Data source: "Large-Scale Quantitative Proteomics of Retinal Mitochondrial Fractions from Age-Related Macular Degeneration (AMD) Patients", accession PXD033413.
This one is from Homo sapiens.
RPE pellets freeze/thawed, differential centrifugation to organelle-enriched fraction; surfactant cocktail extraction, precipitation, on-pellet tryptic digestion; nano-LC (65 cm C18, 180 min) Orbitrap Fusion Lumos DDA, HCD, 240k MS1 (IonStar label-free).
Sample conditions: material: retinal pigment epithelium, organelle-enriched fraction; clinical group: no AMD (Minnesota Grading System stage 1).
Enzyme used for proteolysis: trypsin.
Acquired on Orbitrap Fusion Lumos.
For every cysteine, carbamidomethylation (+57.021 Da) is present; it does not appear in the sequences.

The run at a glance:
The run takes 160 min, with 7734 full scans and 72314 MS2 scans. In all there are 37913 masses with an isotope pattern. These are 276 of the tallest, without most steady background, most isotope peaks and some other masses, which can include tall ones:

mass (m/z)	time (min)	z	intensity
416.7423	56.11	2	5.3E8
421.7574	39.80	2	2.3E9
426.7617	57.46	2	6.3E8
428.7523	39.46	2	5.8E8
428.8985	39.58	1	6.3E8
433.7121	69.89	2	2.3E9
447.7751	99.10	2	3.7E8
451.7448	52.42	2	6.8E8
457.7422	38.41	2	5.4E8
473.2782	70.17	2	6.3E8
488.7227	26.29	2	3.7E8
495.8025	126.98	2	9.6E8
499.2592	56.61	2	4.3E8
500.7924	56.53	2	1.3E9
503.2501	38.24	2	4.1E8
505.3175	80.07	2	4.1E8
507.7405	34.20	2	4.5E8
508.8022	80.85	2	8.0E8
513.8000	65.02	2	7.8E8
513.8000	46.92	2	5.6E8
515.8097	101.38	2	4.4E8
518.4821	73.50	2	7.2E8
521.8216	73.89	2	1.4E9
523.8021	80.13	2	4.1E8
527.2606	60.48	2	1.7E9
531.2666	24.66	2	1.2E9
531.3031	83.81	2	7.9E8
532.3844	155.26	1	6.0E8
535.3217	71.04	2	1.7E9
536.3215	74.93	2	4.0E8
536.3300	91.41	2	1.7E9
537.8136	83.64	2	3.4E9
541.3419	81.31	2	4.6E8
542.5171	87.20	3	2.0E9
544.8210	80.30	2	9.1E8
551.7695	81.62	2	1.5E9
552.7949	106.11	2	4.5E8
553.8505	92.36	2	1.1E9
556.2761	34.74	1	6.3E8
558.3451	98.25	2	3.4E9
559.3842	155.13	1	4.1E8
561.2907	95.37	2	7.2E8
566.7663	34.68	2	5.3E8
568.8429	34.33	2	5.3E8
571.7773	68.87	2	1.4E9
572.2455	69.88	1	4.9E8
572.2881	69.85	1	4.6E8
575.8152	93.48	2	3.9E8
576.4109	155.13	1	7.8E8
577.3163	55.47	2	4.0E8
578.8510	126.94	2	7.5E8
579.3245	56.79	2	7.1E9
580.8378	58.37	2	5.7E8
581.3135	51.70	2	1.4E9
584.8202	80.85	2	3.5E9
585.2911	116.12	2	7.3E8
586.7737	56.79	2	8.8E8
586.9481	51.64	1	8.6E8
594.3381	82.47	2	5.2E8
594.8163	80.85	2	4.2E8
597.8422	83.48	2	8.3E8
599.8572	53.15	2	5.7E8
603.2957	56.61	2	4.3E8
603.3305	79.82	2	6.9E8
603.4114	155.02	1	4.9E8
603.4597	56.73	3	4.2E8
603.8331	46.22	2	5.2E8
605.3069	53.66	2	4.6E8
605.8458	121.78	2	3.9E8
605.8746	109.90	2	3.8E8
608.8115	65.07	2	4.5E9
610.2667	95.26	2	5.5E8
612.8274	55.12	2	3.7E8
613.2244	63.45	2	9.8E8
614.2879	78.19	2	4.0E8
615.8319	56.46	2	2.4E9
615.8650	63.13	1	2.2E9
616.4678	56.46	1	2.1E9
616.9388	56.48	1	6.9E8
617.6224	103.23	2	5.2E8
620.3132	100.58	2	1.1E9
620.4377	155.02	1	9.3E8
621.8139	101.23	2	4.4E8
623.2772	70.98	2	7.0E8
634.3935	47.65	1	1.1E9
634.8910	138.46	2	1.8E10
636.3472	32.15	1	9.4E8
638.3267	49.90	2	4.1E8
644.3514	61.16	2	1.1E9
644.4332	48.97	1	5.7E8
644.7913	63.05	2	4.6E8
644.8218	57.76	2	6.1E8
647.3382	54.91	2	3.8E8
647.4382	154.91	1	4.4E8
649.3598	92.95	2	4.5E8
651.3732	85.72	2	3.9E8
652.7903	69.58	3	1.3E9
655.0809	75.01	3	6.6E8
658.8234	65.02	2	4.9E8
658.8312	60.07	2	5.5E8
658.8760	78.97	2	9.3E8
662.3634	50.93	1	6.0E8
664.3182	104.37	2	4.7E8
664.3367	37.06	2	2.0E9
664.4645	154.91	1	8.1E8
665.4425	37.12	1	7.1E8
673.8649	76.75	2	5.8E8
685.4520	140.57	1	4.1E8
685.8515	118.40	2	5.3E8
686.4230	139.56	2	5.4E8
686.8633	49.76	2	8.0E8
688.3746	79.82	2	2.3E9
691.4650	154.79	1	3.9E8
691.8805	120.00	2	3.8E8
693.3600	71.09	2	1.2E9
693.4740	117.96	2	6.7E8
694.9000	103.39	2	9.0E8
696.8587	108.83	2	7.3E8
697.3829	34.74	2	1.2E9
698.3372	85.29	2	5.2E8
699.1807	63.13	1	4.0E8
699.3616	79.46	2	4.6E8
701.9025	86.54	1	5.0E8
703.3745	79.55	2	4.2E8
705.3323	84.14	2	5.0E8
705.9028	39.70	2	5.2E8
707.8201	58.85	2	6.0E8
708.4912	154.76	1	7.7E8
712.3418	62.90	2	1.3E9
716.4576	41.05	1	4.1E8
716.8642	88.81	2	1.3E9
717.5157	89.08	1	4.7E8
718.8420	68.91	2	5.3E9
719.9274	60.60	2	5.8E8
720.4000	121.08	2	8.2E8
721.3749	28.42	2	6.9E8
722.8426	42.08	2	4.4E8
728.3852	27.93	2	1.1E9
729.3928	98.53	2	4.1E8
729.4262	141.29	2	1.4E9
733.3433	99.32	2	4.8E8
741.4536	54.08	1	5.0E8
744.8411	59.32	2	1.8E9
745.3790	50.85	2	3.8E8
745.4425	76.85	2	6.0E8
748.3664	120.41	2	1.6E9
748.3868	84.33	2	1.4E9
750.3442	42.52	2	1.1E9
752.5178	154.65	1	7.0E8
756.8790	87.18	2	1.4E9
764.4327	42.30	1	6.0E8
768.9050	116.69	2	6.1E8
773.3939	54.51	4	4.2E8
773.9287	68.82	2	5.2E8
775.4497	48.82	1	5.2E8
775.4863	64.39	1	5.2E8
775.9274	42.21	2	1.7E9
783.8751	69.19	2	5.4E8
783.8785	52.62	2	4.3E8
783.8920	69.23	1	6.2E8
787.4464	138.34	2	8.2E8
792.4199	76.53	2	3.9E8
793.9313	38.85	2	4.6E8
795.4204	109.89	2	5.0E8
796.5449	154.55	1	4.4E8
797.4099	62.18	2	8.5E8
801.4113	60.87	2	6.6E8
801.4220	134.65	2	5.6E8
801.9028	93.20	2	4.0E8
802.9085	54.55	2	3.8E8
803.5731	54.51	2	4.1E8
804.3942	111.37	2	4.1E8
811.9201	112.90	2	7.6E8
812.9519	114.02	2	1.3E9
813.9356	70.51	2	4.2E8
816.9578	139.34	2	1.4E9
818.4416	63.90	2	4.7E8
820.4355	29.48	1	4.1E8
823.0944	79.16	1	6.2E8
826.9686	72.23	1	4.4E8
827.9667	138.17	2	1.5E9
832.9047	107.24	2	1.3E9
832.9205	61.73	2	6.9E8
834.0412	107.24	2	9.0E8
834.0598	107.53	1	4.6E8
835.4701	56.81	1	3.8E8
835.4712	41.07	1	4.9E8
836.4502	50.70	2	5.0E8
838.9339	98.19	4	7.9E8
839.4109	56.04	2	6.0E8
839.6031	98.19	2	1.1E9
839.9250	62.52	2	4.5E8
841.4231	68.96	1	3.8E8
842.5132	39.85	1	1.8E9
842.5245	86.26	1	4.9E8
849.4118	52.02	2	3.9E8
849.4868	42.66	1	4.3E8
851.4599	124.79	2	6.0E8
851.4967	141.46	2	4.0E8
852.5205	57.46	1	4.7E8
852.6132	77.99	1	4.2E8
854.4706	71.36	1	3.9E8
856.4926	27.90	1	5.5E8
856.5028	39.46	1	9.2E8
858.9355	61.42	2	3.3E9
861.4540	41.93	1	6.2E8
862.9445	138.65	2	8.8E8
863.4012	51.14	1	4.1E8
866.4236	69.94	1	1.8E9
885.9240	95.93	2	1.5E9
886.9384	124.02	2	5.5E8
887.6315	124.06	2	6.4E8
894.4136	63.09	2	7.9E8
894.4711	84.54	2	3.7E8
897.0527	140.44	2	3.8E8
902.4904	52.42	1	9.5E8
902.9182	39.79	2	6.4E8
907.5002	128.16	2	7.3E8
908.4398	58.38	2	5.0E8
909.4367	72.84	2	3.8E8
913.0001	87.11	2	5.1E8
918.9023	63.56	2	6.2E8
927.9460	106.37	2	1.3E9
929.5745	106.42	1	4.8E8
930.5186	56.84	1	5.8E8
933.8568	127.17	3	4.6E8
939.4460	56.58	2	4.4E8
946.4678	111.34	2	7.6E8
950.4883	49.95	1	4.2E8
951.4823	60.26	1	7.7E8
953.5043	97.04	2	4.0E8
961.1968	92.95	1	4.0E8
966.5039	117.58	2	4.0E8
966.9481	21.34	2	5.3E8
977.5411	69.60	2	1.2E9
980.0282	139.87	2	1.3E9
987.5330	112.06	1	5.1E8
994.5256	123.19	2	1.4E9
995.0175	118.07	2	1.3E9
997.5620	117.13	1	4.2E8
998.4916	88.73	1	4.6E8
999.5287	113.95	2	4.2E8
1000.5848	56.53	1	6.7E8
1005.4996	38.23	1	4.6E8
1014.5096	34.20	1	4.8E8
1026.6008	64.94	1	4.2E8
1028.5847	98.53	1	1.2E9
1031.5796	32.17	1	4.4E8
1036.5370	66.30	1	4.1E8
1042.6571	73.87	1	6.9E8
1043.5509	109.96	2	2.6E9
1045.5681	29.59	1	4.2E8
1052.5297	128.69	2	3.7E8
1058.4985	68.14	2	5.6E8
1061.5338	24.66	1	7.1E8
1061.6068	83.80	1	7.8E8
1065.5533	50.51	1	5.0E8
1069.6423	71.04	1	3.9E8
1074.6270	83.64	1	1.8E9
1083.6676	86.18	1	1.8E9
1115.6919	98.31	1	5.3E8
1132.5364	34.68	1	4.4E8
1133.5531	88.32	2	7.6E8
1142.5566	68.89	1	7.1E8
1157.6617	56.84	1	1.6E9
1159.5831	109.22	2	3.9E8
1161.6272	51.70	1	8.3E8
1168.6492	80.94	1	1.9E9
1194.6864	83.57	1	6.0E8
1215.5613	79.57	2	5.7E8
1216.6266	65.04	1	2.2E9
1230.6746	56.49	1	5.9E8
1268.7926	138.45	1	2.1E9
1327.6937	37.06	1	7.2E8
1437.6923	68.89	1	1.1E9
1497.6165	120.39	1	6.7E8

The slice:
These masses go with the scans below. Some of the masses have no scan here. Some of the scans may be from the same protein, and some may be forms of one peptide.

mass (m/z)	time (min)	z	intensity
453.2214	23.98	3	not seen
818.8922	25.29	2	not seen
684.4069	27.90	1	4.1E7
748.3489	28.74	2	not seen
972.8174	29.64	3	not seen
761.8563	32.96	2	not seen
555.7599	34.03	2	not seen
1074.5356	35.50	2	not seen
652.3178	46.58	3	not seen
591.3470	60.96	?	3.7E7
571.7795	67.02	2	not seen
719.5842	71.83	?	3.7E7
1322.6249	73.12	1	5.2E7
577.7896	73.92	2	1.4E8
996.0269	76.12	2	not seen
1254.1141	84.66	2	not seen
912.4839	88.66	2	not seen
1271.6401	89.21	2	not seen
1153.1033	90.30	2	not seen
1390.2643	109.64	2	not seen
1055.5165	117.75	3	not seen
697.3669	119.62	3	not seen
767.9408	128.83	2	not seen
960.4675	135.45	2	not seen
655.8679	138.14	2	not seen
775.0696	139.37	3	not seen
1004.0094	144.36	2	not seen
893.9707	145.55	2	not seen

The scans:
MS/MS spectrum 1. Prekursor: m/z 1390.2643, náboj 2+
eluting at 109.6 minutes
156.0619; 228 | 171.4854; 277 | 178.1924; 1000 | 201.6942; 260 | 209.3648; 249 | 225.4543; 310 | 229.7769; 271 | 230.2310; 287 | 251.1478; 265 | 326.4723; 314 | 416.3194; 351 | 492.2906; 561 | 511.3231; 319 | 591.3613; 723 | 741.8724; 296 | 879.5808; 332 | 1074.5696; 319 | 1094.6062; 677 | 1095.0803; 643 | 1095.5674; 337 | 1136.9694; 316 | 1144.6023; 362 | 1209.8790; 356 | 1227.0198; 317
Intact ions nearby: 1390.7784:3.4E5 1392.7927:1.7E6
Putative peptide: LHQLVPPQTDVLLHIDVAAAQTGVSR isolated at M+1
Confidence: 0.35
Lower-ranked matches: nothing close
Protein: Dol-P-Man:Man(7)GlcNAc(2)-PP-Dol alpha-1,6-mannosyltransferase (ALG12, Q9BV10), if the peptide is right
Peak assignments: b2 = 251.1478, b4 = 492.2906, b5 = 591.3613, y11 = 1074.5696, y21++ = 1094.6062

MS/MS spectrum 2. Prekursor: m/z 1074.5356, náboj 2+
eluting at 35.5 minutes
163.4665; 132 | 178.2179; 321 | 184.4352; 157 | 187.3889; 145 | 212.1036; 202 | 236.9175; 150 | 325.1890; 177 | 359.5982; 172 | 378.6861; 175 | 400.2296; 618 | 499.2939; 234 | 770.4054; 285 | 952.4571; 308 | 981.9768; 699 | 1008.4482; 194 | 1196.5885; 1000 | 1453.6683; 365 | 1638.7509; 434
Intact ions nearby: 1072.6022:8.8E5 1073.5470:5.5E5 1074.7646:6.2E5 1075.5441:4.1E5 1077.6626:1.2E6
Putative peptide: GKPNIGQEQPVDDAAEVPQR
Confidence: 0.90
Lower-ranked matches: nothing close
Protein: Protein OS-9 (OS9, Q13438)
Peak assignments: y3 = 400.2296, y4 = 499.2939, y7 = 770.4054, b9 = 952.4571, y18++ = 981.9768, y11 = 1196.5885, y13 = 1453.6683, y15 = 1638.7509

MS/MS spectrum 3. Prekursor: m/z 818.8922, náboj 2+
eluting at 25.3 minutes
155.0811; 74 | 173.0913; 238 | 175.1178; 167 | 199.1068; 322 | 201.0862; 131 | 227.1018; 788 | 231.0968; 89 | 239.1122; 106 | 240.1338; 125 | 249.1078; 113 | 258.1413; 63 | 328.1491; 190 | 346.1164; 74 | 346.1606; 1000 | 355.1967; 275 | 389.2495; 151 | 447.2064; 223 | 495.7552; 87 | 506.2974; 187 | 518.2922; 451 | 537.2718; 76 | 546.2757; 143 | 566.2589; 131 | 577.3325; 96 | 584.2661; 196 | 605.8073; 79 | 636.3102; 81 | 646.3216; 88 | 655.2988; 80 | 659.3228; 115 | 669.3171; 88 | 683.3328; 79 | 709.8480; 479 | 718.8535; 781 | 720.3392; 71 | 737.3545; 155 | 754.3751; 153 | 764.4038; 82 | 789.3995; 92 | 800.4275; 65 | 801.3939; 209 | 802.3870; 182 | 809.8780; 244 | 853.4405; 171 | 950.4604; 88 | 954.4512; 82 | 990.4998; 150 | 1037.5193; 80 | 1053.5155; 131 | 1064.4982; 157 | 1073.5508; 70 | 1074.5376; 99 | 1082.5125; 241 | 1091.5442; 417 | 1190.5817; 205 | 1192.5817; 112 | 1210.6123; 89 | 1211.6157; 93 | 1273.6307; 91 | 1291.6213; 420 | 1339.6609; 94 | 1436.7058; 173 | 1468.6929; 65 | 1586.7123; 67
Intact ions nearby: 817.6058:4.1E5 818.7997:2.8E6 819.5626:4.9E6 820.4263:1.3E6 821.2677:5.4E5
Putative peptide: AEPEKNGEVVHTPET
Confidence: 0.99
Lower-ranked matches: nothing close
Protein: Monocarboxylate transporter 4 (SLC16A3, O15427)
Peak assignments: a2 = 173.0913, int(TP) = 199.1068, b2 = 201.0862, int(EP) = 227.1018, y2-H2O = 231.0968, int(HT) = 239.1122, y2 = 249.1078, y3-H2O = 328.1491, y3 = 346.1606, int(PEK) = 355.1967, y4 = 447.2064, b5-H2O = 537.2718, y5-H2O = 566.2589, y5 = 584.2661, y11++ = 605.8073, b12++ = 646.3216, int(PEKNGE) = 655.2988, b6 = 669.3171, y6 = 683.3328, y13-H2O++ = 709.8480, y13++ = 718.8535, y7-H2O = 764.4038, precursor-H2O++ = 809.8780, y9-H2O = 950.4604, b9 = 954.4512, b10 = 1053.5155, y10-H2O = 1064.4982, y10 = 1082.5125, b11 = 1190.5817, y11-H2O = 1192.5817, y11 = 1210.6123, y11 M+1 = 1211.6157, b12-H2O = 1273.6307, b12 = 1291.6213, y12 = 1339.6609, y13 = 1436.7058

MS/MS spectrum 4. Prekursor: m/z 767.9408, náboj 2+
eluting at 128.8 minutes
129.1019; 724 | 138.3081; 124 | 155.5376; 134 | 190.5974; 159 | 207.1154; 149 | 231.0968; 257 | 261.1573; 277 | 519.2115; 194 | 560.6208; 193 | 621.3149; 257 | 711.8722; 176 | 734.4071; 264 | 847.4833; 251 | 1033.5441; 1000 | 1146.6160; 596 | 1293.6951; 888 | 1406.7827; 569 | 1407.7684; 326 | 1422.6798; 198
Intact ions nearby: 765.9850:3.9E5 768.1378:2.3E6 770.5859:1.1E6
Putative peptide: KLFLGELIYPWR
Confidence: 0.99
Lower-ranked matches: nothing close
Protein: Isoform 2 of Phosphatidylinositol N-acetylglucosaminyltransferase subunit Q (PIGQ, Q9BRB3-2)
Peak assignments: int(LF) = 261.1573, y4 = 621.3149, y5 = 734.4071, y6 = 847.4833, y8 = 1033.5441, y9 = 1146.6160, y10 = 1293.6951, y11 = 1406.7827

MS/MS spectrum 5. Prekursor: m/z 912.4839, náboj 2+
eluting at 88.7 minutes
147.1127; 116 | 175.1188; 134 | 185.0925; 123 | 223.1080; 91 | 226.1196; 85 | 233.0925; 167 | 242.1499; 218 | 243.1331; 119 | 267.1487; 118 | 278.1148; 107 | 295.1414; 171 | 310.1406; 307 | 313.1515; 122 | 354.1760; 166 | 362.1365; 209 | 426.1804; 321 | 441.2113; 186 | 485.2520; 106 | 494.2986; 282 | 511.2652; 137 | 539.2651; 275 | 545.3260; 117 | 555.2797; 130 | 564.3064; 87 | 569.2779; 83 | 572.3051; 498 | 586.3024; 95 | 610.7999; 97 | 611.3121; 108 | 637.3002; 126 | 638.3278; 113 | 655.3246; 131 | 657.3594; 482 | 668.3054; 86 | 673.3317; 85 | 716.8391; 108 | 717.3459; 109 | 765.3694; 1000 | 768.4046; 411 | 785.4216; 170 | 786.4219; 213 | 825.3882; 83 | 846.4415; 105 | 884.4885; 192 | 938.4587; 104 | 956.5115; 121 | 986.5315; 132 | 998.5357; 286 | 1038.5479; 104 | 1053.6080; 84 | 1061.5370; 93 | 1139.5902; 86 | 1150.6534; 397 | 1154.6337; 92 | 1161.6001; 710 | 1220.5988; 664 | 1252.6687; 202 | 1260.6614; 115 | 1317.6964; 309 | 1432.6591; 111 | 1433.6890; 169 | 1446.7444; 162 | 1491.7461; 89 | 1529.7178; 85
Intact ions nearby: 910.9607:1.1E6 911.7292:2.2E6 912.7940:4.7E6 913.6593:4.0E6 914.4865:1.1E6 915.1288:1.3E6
Putative peptide: FSHLTSLPQQLPSQQL
Confidence: 0.90
Lower-ranked matches: nothing close
Protein: La-related protein 1 (LARP1, Q6PKG0)
Peak assignments: y2-H2O = 242.1499, y2-NH3 = 243.1331, b4 = 485.2520, y5-NH3 = 555.2797, y5 = 572.3051, b5 = 586.3024, b6-H2O = 655.3246, b6 = 673.3317, b7-H2O = 768.4046, b7 = 786.4219, y9 = 1038.5479, b10 = 1139.5902, b11 = 1252.6687

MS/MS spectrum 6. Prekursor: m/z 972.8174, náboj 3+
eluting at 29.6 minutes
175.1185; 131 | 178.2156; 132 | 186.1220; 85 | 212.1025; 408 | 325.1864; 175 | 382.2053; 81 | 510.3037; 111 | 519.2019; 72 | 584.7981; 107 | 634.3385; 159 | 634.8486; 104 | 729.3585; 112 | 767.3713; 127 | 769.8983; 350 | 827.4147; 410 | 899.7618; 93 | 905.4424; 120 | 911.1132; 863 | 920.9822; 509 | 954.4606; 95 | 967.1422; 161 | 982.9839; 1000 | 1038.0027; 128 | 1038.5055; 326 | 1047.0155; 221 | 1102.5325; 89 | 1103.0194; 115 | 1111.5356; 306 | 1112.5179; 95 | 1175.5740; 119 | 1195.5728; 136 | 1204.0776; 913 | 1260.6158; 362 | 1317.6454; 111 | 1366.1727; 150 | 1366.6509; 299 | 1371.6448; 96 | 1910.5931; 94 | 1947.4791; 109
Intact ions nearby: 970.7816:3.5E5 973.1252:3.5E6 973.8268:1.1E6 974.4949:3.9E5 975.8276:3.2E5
Putative peptide: GKPNIGQEQPVDDAAEVPQREPEKER
Confidence: 0.99
Lower-ranked matches: nothing close
Protein: Protein OS-9 (OS9, Q13438)
Peak assignments: y1 = 175.1185, b2 = 186.1220, int(PN) = 212.1025, int(PNI) = 325.1864, int(PNIG) = 382.2053, b5 = 510.3037, y9++ = 584.7981, y10++ = 634.3385, y13++ = 769.8983, y14++ = 827.4147, y24+++ = 911.1132, precursor-NH3+++ = 967.1422, y17++ = 982.9839, y18-H2O++ = 1038.0027, y18-NH3++ = 1038.5055, y18++ = 1047.0155, y19-H2O++ = 1102.5325, y19-NH3++ = 1103.0194, y19++ = 1111.5356, y20++ = 1175.5740, y21-NH3++ = 1195.5728, y21++ = 1204.0776, y22++ = 1260.6158, y23++ = 1317.6454, y24++ = 1366.1727

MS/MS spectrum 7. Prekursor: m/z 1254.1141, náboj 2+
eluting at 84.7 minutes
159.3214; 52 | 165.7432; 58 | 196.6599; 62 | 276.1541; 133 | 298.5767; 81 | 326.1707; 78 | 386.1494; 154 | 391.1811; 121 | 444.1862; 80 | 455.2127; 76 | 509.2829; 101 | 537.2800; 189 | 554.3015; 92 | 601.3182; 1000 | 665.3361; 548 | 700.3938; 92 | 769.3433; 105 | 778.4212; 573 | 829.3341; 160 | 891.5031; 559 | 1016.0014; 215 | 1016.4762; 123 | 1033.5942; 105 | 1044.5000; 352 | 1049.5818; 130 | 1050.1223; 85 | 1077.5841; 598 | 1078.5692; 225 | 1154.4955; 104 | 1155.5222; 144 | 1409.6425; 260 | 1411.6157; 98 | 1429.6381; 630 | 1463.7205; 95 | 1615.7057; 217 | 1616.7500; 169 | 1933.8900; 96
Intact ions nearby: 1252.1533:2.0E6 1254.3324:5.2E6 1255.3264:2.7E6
Putative peptide: no peptide assigned
Some peaks fit a peptide that may have been co-isolated: TGLQHQIIWPCQPSCVPLDEK, charge 2, m/z 1253.61; its peaks: y2 = 276.1541, y3 = 391.1811, b5 = 537.2800, y5 = 601.3182, b6 = 665.3361, b7 = 778.4212, b8 = 891.5031, y9 = 1044.5000, b9 = 1077.5841, y12 = 1429.6381

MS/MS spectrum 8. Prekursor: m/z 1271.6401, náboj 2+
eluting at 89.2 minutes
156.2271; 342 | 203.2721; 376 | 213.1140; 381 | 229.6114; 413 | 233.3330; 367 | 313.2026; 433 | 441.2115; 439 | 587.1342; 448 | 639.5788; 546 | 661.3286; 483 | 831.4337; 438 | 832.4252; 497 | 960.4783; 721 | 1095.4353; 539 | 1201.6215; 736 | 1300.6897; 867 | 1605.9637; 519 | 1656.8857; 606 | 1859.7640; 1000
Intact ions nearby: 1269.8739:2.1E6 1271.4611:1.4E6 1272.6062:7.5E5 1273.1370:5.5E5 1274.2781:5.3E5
Putative peptide: MELQQQQQQVVQLEGLENATAR isolated at M+1
Confidence: 0.60
Lower-ranked matches: nothing close
Protein: Transmembrane and coiled-coil domains protein 1 (TMCC1, O94876), if the peptide is right
Peak assignments: y6 = 661.3286, y8 = 831.4337, y9 = 960.4783, y11 = 1201.6215, y12 = 1300.6897

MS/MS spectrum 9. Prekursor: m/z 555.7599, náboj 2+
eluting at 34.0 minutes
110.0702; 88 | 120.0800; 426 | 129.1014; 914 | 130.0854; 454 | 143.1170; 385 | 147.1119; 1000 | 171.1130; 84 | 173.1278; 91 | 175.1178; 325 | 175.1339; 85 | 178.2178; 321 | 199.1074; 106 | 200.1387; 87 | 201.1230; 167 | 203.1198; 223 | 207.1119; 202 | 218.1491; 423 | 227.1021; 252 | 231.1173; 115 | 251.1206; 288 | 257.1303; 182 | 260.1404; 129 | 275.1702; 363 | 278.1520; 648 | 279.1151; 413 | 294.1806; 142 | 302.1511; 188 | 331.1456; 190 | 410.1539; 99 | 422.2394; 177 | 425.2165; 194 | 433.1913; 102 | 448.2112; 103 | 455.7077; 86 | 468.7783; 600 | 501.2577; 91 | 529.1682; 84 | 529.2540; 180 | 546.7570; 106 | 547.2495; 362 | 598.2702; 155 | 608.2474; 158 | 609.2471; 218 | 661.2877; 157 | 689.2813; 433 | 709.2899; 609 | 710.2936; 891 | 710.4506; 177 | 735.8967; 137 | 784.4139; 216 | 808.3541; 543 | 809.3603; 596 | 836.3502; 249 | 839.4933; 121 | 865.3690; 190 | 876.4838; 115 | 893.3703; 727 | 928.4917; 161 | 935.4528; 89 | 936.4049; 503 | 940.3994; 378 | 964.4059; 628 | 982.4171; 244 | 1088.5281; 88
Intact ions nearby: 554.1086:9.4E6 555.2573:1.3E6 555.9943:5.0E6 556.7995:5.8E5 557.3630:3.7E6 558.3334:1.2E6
Putative peptide: REGWCFGAK
Confidence: 0.99
Lower-ranked matches: nothing close
Protein: Proline dehydrogenase 1, mitochondrial (PRODH, O43272)
Peak assignments: imm. F = 120.0800, y1-H2O = 129.1014, y1-NH3 = 130.0854, y1 = 147.1119, y2-H2O = 200.1387, y2-NH3 = 201.1230, y2 = 218.1491, y3 = 275.1702, y4 = 422.2394, a4 = 501.2577, b4 = 529.2540, precursor-H2O++ = 546.7570, precursor-NH3++ = 547.2495, a5 = 661.2877, b5 = 689.2813, a6 = 808.3541, b6 = 836.3502, b7 = 893.3703, y8-H2O = 936.4049, b8 = 964.4059

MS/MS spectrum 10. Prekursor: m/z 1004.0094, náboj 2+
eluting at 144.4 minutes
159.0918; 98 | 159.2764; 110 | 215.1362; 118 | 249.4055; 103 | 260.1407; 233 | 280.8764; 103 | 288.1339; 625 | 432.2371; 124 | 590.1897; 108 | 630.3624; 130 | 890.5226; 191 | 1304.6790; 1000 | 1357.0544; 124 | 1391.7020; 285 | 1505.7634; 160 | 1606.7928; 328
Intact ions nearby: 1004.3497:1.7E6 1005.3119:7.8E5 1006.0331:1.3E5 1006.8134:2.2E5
Putative peptide: TWITNSPMADLFVVWAR
Confidence: 0.99
Lower-ranked matches: nothing close
Protein: Glutaryl-CoA dehydrogenase, mitochondrial (GCDH, Q92947)
Peak assignments: imm. W = 159.0918, int(IT) = 215.1362, a2 = 260.1407, b2 = 288.1339, y3 = 432.2371, y5 = 630.3624, y7 = 890.5226, y11 = 1304.6790, y12 = 1391.7020, y13 = 1505.7634, y14 = 1606.7928

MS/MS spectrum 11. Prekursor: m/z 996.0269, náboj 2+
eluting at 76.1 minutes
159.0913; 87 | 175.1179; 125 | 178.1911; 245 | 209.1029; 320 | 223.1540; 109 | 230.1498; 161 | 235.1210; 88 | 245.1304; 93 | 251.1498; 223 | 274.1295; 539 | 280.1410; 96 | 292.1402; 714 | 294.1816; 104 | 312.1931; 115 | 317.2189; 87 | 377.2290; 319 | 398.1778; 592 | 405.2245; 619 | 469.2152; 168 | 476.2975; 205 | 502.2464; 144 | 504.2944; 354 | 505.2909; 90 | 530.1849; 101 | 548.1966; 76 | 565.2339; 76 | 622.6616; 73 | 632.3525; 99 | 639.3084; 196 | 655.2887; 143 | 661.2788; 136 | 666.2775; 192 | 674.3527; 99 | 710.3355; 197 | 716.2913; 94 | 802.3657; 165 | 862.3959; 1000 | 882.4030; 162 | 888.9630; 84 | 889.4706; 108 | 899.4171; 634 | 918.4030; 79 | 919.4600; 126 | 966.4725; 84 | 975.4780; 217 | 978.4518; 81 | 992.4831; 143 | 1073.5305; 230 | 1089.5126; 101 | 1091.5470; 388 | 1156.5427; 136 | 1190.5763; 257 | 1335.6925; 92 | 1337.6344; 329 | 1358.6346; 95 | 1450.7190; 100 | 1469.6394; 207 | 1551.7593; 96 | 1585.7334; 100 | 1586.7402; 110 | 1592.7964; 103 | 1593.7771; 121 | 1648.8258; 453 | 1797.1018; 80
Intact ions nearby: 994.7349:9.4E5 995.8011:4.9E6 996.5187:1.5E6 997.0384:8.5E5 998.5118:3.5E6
Putative peptide: LTKPTLFTNIPVTCEEK
Confidence: 0.99
Lower-ranked matches: nothing close
Protein: Trafficking protein particle complex subunit 13 (TRAPPC13, A5PLN9)
Peak assignments: int(PTL-H2O) = 294.1816, int(PTL) = 312.1931, y4-NH3 = 548.1966, y4 = 565.2339, y5 = 666.2775, int(PTLFTN) = 674.3527, int(PVTCEE) = 716.2913, y7 = 862.3959, y15++ = 888.9630, y15++ M+1 = 889.4706, y8 = 975.4780, y9 = 1089.5126, y10 = 1190.5763, y11 = 1337.6344, y12 = 1450.7190, y13 = 1551.7593, y14 = 1648.8258

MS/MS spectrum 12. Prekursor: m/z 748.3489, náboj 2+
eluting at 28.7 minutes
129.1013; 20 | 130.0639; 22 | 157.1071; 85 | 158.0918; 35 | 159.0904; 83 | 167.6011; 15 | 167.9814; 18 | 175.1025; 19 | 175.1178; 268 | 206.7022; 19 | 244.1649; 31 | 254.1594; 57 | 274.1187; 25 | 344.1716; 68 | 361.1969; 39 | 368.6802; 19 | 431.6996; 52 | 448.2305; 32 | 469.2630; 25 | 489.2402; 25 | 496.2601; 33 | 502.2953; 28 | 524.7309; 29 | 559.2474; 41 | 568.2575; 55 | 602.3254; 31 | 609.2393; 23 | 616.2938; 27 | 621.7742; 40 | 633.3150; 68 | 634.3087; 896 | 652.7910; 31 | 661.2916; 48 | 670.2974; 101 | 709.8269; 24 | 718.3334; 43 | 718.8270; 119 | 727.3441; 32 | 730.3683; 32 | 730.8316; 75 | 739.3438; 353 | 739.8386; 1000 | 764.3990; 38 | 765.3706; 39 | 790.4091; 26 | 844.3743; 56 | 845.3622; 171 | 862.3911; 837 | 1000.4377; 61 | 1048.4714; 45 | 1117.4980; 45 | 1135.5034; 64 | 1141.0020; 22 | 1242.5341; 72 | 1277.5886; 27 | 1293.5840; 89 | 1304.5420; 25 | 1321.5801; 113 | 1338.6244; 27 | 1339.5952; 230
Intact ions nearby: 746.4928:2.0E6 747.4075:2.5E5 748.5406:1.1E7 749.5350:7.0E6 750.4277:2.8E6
Putative peptide: RPGGQHGGDWSWR
Confidence: 0.99
Lower-ranked matches: nothing close
Protein: Mannosyl-oligosaccharide glucosidase (MOGS, Q13724)
Peak assignments: y1-H2O = 157.1071, y1-NH3 = 158.0918, imm. W = 159.0904, y1 = 175.1178, b2 = 254.1594, int(WS) = 274.1187, y2-NH3 = 344.1716, y2 = 361.1969, b9++ = 431.6996, y3 = 448.2305, b5 = 496.2601, b10++ = 524.7309, b11-H2O++ = 559.2474, b11++ = 568.2575, b6-NH3 = 616.2938, y11++ = 621.7742, b6 = 633.3150, y4 = 634.3087, b12-NH3++ = 652.7910, b12++ = 661.2916, y12++ = 670.2974, precursor-H2O++ = 739.3438, precursor-NH3++ = 739.8386, b9-H2O = 844.3743, b9-NH3 = 845.3622, b9 = 862.3911, y8 = 1000.4377, b10 = 1048.4714, b11-H2O = 1117.4980, b11 = 1135.5034, y11 = 1242.5341, a12 = 1293.5840, b12-NH3 = 1304.5420, b12 = 1321.5801, y12 = 1339.5952

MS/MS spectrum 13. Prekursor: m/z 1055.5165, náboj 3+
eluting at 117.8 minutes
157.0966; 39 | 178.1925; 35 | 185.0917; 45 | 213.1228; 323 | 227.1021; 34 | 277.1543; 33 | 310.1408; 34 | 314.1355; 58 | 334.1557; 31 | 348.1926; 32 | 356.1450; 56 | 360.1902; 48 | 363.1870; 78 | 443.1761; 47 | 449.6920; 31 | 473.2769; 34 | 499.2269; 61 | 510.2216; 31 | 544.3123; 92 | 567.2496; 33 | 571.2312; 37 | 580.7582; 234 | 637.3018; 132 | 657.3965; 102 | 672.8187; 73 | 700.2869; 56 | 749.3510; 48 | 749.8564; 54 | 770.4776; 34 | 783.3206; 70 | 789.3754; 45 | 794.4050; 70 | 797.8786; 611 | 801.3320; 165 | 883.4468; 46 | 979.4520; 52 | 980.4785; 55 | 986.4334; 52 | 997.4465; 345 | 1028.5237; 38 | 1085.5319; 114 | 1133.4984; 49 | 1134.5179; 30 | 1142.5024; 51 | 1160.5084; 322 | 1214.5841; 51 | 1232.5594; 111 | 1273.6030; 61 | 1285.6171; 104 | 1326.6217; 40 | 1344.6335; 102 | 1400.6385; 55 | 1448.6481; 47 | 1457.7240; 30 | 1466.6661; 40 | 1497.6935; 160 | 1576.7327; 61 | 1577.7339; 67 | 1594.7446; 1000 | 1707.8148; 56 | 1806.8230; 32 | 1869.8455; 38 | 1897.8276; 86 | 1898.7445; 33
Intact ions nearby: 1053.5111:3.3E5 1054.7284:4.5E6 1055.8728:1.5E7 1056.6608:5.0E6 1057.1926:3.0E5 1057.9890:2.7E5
Putative peptide: SPEEGAETPVYLALLPPDAEGPHGQFVSEK
Confidence: 0.50
Lower-ranked matches: PSEEGAETPVYLALLPPDAEGPHGQFVSEK, 0.50
These differ by one swap of neighbours.
Protein: Carbonyl reductase [NADPH] 1 (CBR1, P16152), if the peptide is right
Peak assignments, taking the likeliest candidate: a2 = 157.0966, b2 = 185.0917, int(PE) = 227.1021, int(YL) = 277.1543, int(PPD) = 310.1408, b3 = 314.1355, int(YLA) = 348.1926, int(PEE) = 356.1450, y6-H2O++ = 360.1902, y3 = 363.1870, b4 = 443.1761, int(PVYL) = 473.2769, int(PPDAE) = 510.2216, int(PVYLA) = 544.3123, b6 = 571.2312, int(PVYLAL) = 657.3965, b7 = 700.2869, y14++ = 749.3510, y14++ M+1 = 749.8564, b8-H2O = 783.3206, y15-NH3++ = 789.3754, y7 = 794.4050, y15++ = 797.8786, b8 = 801.3320, b10 = 997.4465, y9 = 1028.5237, y10 = 1085.5319, b11-H2O = 1142.5024, b11 = 1160.5084, y11 = 1214.5841, b12 = 1273.6030, y12 = 1285.6171, b13-H2O = 1326.6217, b13 = 1344.6335, y13 = 1400.6385, b14 = 1457.7240, y14 = 1497.6935, y15-H2O = 1576.7327, y15-NH3 = 1577.7339, y15 = 1594.7446, y16 = 1707.8148

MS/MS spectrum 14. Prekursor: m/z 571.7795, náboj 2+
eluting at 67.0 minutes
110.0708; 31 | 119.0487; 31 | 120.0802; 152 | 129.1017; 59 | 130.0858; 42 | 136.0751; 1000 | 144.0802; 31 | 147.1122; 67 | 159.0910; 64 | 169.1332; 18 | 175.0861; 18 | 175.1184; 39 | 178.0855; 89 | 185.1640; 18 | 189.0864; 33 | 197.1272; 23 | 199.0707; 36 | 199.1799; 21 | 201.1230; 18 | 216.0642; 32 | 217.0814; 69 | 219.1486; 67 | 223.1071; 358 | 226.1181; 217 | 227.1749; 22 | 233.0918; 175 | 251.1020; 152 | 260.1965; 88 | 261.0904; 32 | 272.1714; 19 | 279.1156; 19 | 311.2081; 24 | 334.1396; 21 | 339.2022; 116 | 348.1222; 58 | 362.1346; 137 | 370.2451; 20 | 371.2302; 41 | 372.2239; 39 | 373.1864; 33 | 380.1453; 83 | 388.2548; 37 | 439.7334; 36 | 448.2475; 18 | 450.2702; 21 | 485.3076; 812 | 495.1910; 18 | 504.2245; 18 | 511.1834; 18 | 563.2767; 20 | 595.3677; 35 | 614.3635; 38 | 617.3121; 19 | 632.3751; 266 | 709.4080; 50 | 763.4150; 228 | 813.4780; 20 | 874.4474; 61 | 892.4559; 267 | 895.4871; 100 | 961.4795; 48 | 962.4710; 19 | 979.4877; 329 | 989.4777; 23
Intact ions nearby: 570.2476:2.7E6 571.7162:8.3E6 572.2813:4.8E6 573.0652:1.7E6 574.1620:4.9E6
Putative peptide: YSEMFPQIK
Confidence: 0.99
Lower-ranked matches: nothing close
Protein: Sodium- and chloride-dependent transporter XTRP3 (SLC6A20, Q9NP91)
Peak assignments: imm. F = 120.0802, y1-H2O = 129.1017, y1-NH3 = 130.0858, imm. Y = 136.0751, y1 = 147.1122, int(SE-CO) = 189.0864, int(SE-H2O) = 199.0707, int(SE) = 217.0814, a2 = 223.1071, int(PQ) = 226.1181, b2-H2O = 233.0918, b2 = 251.1020, y2 = 260.1965, int(EM) = 261.0904, int(MF) = 279.1156, int(PQI) = 339.2022, int(SEM) = 348.1222, b3-H2O = 362.1346, y3-H2O = 370.2451, y3-NH3 = 371.2302, int(FPQ) = 373.1864, b3 = 380.1453, y3 = 388.2548, y4 = 485.3076, int(SEMF) = 495.1910, int(MFPQ) = 504.2245, b4 = 511.1834, y5 = 632.3751, y6 = 763.4150, y7-H2O = 874.4474, y7 = 892.4559, y8-H2O = 961.4795, y8-NH3 = 962.4710, y8 = 979.4877

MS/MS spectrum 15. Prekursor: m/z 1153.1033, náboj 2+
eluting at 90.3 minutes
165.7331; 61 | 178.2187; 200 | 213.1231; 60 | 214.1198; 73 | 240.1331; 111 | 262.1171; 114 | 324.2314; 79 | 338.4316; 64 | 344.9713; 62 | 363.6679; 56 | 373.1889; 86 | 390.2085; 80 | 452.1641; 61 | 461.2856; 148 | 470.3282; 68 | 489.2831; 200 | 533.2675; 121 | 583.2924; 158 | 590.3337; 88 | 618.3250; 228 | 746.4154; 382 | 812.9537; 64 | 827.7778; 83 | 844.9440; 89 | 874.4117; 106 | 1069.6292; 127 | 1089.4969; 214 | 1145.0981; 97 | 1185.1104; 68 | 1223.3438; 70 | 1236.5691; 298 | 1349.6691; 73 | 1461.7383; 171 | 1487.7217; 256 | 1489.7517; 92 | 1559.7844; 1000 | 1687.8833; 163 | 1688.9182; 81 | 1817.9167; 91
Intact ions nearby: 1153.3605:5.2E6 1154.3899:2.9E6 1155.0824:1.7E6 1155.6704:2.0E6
Putative peptide: KFNVEKPLIFNTYQCYLK
Confidence: 0.99
Lower-ranked matches: nothing close
Protein: Proline dehydrogenase 1, mitochondrial (PRODH, O43272)
Peak assignments: int(NV) = 214.1198, int(FN) = 262.1171, b3-NH3 = 373.1889, b3 = 390.2085, a4 = 461.2856, b4 = 489.2831, y4 = 583.2924, b5 = 618.3250, b6 = 746.4154, y6 = 874.4117, b9 = 1069.6292, y8 = 1089.4969, y9 = 1236.5691, y10 = 1349.6691, y12 = 1559.7844, y13 = 1687.8833

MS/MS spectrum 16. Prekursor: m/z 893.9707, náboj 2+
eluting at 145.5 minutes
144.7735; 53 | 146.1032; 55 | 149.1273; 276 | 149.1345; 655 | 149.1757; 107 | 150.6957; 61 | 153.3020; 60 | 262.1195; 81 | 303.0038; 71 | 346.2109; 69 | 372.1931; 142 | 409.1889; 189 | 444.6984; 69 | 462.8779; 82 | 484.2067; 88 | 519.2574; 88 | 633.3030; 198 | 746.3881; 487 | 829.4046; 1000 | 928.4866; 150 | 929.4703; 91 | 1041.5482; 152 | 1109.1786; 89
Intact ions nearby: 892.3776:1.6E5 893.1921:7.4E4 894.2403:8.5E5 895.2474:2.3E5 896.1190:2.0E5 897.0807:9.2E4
Putative peptide: [Glu->pyro-Glu]-EIFFNILVPGAEEAQK
Confidence: 0.40
Lower-ranked matches: nothing close
Protein: Protein OS-9 (OS9, Q13438), if the peptide is right
Peak assignments: int(FN) = 262.1195, y3 = 346.2109, b3 = 372.1931, int(FFN) = 409.1889, int(PGAEE) = 484.2067, b4 = 519.2574, b5 = 633.3030, b6 = 746.3881, y8 = 829.4046, y9 = 928.4866, y10 = 1041.5482

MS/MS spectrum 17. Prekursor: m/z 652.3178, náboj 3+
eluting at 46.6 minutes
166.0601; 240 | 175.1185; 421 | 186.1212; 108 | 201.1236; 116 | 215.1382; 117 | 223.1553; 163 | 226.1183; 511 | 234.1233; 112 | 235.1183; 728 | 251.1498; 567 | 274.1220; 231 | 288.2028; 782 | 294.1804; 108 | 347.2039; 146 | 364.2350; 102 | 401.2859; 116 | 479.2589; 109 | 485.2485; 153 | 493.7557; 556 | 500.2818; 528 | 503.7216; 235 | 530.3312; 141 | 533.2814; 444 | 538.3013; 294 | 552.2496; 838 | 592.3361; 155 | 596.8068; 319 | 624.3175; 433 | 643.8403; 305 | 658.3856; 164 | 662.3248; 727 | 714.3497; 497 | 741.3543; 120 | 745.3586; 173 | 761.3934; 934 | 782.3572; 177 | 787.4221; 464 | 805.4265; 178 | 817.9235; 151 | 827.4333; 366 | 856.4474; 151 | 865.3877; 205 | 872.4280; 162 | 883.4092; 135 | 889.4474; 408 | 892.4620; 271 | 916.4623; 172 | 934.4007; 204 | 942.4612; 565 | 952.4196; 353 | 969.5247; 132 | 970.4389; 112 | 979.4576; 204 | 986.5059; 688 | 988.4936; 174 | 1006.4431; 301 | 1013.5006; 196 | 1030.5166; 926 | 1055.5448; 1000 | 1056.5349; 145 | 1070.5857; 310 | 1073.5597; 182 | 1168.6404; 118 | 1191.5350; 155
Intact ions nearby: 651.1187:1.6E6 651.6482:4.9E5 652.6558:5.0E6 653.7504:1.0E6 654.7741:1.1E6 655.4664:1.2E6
Putative peptide: no peptide assigned

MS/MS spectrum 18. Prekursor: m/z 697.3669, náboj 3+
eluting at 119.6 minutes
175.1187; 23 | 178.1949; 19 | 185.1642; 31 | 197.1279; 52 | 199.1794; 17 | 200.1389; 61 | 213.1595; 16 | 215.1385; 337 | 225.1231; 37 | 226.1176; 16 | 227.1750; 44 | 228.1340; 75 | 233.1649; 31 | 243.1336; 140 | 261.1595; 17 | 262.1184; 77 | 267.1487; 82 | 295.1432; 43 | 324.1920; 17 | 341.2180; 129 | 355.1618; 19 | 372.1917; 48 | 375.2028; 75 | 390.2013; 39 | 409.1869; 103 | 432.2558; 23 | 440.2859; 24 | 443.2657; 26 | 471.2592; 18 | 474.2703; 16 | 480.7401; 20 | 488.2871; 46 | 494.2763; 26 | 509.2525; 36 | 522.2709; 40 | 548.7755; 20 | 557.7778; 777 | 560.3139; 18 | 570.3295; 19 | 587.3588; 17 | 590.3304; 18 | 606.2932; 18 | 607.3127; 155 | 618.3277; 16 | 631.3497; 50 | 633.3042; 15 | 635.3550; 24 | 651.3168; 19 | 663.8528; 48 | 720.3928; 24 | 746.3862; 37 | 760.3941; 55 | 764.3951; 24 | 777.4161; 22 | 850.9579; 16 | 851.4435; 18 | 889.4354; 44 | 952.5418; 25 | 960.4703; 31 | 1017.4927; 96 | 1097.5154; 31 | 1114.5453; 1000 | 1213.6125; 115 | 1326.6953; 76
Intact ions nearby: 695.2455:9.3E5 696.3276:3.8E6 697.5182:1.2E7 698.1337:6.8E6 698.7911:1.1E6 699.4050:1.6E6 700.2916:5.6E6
Putative peptide: EIFFNILVPGAEEAQKER
Confidence: 0.99
Lower-ranked matches: nothing close
Protein: Protein OS-9 (OS9, Q13438)
Peak assignments: y1 = 175.1187, int(LV-CO) = 185.1642, int(VP) = 197.1279, int(IL-CO) = 199.1794, int(NI-CO) = 200.1389, int(LV) = 213.1595, a2 = 215.1385, b2-H2O = 225.1231, int(PGA) = 226.1176, int(IL) = 227.1750, int(NI) = 228.1340, int(IF-CO) = 233.1649, b2 = 243.1336, int(IF) = 261.1595, int(FN) = 262.1184, int(FF-CO) = 267.1487, int(FF) = 295.1432, int(NIL) = 341.2180, int(PGAE) = 355.1618, b3-H2O = 372.1917, int(FNI) = 375.2028, b3 = 390.2013, int(FFN) = 409.1869, y3 = 432.2558, int(NILV) = 440.2859, y8++ = 480.7401, int(FNIL) = 488.2871, y9++ = 509.2525, int(IFFN) = 522.2709, y10-H2O++ = 548.7755, y10++ = 557.7778, y4 = 560.3139, y11++ = 607.3127, y5 = 631.3497, b5-H2O = 633.3042, b5 = 651.3168, y12++ = 663.8528, y13++ = 720.3928, b6-H2O = 746.3862, y6 = 760.3941, b6 = 764.3951, y14++ = 777.4161, y15++ = 850.9579, y7 = 889.4354, y8 = 960.4703, y9 = 1017.4927, y10-NH3 = 1097.5154, y10 = 1114.5453, y11 = 1213.6125, y12 = 1326.6953

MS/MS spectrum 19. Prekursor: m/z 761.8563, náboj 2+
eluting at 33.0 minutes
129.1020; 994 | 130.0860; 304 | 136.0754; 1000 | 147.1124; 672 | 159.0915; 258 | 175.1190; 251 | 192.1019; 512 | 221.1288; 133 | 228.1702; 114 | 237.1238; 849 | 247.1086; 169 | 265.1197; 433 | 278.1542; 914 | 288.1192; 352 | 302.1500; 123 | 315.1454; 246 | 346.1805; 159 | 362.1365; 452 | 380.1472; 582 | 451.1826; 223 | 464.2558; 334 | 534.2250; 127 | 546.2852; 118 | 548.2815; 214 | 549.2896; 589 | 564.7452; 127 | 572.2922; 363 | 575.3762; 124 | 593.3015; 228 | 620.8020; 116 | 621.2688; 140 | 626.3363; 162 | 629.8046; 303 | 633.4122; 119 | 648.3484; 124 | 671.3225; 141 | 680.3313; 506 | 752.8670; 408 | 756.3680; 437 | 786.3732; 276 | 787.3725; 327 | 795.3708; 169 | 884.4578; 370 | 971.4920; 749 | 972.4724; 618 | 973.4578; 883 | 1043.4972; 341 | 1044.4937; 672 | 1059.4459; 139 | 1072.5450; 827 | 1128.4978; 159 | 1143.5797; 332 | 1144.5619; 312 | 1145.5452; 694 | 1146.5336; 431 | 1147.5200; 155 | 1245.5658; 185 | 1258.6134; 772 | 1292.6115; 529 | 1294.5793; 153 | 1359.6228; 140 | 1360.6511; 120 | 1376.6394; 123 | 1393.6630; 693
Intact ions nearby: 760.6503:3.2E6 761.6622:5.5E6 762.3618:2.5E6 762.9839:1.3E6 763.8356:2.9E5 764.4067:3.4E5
Putative peptide: YTDATSKYESVMK
Confidence: 0.99
Lower-ranked matches: nothing close
Protein: DnaJ homolog subfamily C member 3 (DNAJC3, Q13217)
Peak assignments: y1-H2O = 129.1020, y1-NH3 = 130.0860, imm. Y = 136.0754, y1 = 147.1124, a2 = 237.1238, b2-H2O = 247.1086, b2 = 265.1197, y2 = 278.1542, int(TDA) = 288.1192, b3-H2O = 362.1365, b3 = 380.1472, b4 = 451.1826, y4 = 464.2558, b5-H2O = 534.2250, b10-H2O++ = 564.7452, y10++ = 572.2922, y5 = 593.3015, y11-H2O++ = 620.8020, y11++ = 629.8046, y12-H2O++ = 671.3225, y12++ = 680.3313, precursor-H2O++ = 752.8670, y6 = 756.3680, y7 = 884.4578, y8 = 971.4920, y9 = 1072.5450, b10-H2O = 1128.4978, y10 = 1143.5797, b11 = 1245.5658, y11 = 1258.6134

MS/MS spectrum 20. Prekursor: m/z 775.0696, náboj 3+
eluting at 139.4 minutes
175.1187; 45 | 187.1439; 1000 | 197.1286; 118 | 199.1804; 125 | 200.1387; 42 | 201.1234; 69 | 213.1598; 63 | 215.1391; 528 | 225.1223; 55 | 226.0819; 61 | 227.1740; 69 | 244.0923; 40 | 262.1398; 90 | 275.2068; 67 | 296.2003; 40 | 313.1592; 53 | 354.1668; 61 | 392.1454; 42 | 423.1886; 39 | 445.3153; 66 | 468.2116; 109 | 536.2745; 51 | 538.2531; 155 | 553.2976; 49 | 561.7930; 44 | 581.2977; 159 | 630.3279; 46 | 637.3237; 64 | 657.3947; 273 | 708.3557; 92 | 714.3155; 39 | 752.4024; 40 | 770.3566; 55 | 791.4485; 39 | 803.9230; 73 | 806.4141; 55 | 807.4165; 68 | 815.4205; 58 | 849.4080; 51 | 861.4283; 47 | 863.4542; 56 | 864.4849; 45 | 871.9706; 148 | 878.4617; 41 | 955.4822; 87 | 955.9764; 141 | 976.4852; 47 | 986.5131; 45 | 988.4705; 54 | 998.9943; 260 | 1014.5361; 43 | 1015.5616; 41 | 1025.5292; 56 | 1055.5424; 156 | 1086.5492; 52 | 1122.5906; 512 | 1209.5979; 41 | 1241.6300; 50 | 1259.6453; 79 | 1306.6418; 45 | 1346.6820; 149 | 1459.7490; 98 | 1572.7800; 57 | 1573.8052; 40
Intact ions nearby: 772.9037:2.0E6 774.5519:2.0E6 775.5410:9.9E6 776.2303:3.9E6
Putative peptide: [Glu->pyro-Glu]-ELENIIQETEKELDPDGLKK
Confidence: 0.40
Lower-ranked matches: nothing close
Protein: Protein OS-9 (OS9, Q13438), if the peptide is right
Peak assignments: a2 = 197.1286, b2 = 225.1223, y2 = 275.2068, b3 = 354.1668, y4 = 445.3153, b4 = 468.2116, a5 = 553.2976, b5 = 581.2977, y6 = 657.3947, y14-H2O++ = 806.4141, y14++ = 815.4205, y15-NH3++ = 863.4542, y15++ = 871.9706, y9 = 1014.5361

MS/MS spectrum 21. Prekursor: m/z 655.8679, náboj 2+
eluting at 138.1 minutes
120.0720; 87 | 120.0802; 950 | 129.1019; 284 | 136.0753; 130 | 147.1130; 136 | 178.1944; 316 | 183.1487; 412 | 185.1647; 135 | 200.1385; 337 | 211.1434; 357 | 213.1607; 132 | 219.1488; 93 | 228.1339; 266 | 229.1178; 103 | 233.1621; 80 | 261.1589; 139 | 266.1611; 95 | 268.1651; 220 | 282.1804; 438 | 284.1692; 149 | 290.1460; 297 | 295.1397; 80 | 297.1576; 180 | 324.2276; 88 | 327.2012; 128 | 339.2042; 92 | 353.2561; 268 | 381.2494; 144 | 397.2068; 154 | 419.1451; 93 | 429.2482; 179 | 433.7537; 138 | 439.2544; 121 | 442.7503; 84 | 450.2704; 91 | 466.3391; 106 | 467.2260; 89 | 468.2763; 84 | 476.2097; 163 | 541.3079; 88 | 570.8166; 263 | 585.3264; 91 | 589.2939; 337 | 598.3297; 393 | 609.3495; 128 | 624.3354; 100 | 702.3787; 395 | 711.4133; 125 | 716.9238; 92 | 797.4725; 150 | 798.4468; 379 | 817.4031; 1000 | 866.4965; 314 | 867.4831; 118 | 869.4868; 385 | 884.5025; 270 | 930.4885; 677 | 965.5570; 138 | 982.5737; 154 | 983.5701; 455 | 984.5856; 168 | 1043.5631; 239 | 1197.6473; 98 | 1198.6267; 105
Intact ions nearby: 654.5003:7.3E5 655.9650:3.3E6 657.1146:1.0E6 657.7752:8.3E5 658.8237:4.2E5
Putative peptide: LGPLLDILADS[Formyl]R
Confidence: 0.90
Lower-ranked matches: nothing close
Protein: Mannosyl-oligosaccharide glucosidase (MOGS, Q13724)
Peak assignments: b3 = 268.1651, y2 = 290.1460, int(PLL) = 324.2276, a4 = 353.2561, b4 = 381.2494, int(PLLD) = 439.2544, y4 = 476.2097, y10++ = 570.8166, y5 = 589.2939, y6 = 702.3787, y7 = 817.4031, y8 = 930.4885, y9 = 1043.5631, y11 = 1197.6473

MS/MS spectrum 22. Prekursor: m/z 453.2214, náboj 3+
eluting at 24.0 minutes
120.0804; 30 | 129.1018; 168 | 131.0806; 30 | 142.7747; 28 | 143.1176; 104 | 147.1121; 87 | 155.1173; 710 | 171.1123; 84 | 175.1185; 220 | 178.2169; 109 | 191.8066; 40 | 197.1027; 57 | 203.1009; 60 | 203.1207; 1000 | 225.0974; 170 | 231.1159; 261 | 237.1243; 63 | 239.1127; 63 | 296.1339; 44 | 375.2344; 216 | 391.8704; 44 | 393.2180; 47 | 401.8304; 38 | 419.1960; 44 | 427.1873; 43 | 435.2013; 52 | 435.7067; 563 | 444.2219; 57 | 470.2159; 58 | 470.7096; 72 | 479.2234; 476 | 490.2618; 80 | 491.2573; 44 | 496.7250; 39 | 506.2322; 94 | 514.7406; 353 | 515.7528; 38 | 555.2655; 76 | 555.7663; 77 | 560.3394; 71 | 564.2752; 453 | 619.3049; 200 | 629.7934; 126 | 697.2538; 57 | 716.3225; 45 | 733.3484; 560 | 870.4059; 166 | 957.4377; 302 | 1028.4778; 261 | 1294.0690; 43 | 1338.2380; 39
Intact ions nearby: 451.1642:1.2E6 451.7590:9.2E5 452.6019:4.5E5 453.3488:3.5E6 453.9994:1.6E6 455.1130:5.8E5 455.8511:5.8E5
Putative peptide: VMVASHNEDTVR
Confidence: 0.99
Lower-ranked matches: nothing close
Protein: Proline dehydrogenase 1, mitochondrial (PRODH, O43272)
Peak assignments: int(VA-CO) = 143.1176, int(VA) = 171.1123, y1 = 175.1185, int(SH-CO) = 197.1027, a2 = 203.1207, int(SH) = 225.0974, b2 = 231.1159, y4-NH3++ = 237.1243, int(ASH) = 296.1339, y3 = 375.2344, y7++ = 435.7067, y8-H2O++ = 470.2159, y8-NH3++ = 470.7096, y8++ = 479.2234, y4 = 490.2618, y9-NH3++ = 506.2322, y9++ = 514.7406, y10-H2O++ = 555.2655, y10-NH3++ = 555.7663, y10++ = 564.2752, y5 = 619.3049, y11++ = 629.7934, y6-NH3 = 716.3225, y6 = 733.3484, y7 = 870.4059, y8 = 957.4377, y9 = 1028.4778

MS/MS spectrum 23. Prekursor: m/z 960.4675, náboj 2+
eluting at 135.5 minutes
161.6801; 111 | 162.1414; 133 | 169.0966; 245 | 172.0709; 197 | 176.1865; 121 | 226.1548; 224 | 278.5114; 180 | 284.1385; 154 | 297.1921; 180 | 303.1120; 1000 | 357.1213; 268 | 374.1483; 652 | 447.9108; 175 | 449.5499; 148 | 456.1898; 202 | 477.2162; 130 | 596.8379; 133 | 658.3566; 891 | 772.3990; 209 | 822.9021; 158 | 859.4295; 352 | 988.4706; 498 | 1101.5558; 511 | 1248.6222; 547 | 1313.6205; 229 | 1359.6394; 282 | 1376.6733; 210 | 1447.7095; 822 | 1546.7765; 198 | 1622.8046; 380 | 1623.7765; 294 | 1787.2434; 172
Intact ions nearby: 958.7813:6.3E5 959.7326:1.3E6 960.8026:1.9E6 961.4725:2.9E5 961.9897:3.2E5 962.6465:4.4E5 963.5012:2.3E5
Putative peptide: NGMAVAQFLESNPWVEK
Confidence: 0.99
Lower-ranked matches: nothing close
Protein: Cystathionine gamma-lyase (CTH, P32929)
Peak assignments: b2 = 172.0709, int(PW) = 284.1385, b3 = 303.1120, b4-NH3 = 357.1213, b4 = 374.1483, b5-NH3 = 456.1898, y5 = 658.3566, y6 = 772.3990, y7 = 859.4295, y8 = 988.4706, y9 = 1101.5558, y10 = 1248.6222, b13 = 1359.6394, y11 = 1376.6733, y12 = 1447.7095, y13 = 1546.7765

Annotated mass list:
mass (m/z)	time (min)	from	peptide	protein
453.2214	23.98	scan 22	VMVASHNEDTVR	PRODH
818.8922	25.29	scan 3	AEPEKNGEVVHTPET	SLC16A3
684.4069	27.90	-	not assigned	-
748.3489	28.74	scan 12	RPGGQHGGDWSWR	MOGS
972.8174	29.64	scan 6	GKPNIGQEQPVDDAAEVPQREPEKER	OS9
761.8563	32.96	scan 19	YTDATSKYESVMK	DNAJC3
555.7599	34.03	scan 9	REGWCFGAK	PRODH
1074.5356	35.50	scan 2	GKPNIGQEQPVDDAAEVPQR	OS9
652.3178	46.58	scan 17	not assigned	-
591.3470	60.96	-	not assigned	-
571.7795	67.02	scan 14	YSEMFPQIK	SLC6A20
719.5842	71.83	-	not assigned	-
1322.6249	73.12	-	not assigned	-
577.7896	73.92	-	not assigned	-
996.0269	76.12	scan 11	LTKPTLFTNIPVTCEEK	TRAPPC13
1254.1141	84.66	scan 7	not assigned	-
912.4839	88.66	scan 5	FSHLTSLPQQLPSQQL	LARP1
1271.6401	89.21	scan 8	MELQQQQQQVVQLEGLENATAR isolated at M+1 (uncertain)	TMCC1, if the peptide is right
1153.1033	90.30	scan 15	KFNVEKPLIFNTYQCYLK	PRODH
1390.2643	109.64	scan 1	LHQLVPPQTDVLLHIDVAAAQTGVSR isolated at M+1 (only a guess)	ALG12, if the peptide is right
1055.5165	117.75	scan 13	SPEEGAETPVYLALLPPDAEGPHGQFVSEK (uncertain)	CBR1, if the peptide is right
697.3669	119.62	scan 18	EIFFNILVPGAEEAQKER	OS9
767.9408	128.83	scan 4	KLFLGELIYPWR	PIGQ
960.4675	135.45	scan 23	NGMAVAQFLESNPWVEK	CTH
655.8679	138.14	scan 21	LGPLLDILADS[Formyl]R	MOGS
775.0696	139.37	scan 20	[Glu->pyro-Glu]-ELENIIQETEKELDPDGLKK (only a guess)	OS9, if the peptide is right
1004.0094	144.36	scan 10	TWITNSPMADLFVVWAR	GCDH
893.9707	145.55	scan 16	[Glu->pyro-Glu]-EIFFNILVPGAEEAQK (only a guess)	OS9, if the peptide is right

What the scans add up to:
- Scans 2, 6 and 18: 3 peptides of Protein OS-9 (OS9, Q13438). These scans cover residues 379-404 and 620-637 of its 667 residues. Scans 16 and 20 may belong here too.
- Scans 9, 15 and 22: 3 peptides of Proline dehydrogenase 1, mitochondrial (PRODH, O43272). These scans cover residues 400-417, 432-440 and 493-504 of its 600 residues.
- Scans 12 and 21: 2 peptides of Mannosyl-oligosaccharide glucosidase (MOGS, Q13724). These scans cover residues 175-187 and 709-720 of its 837 residues.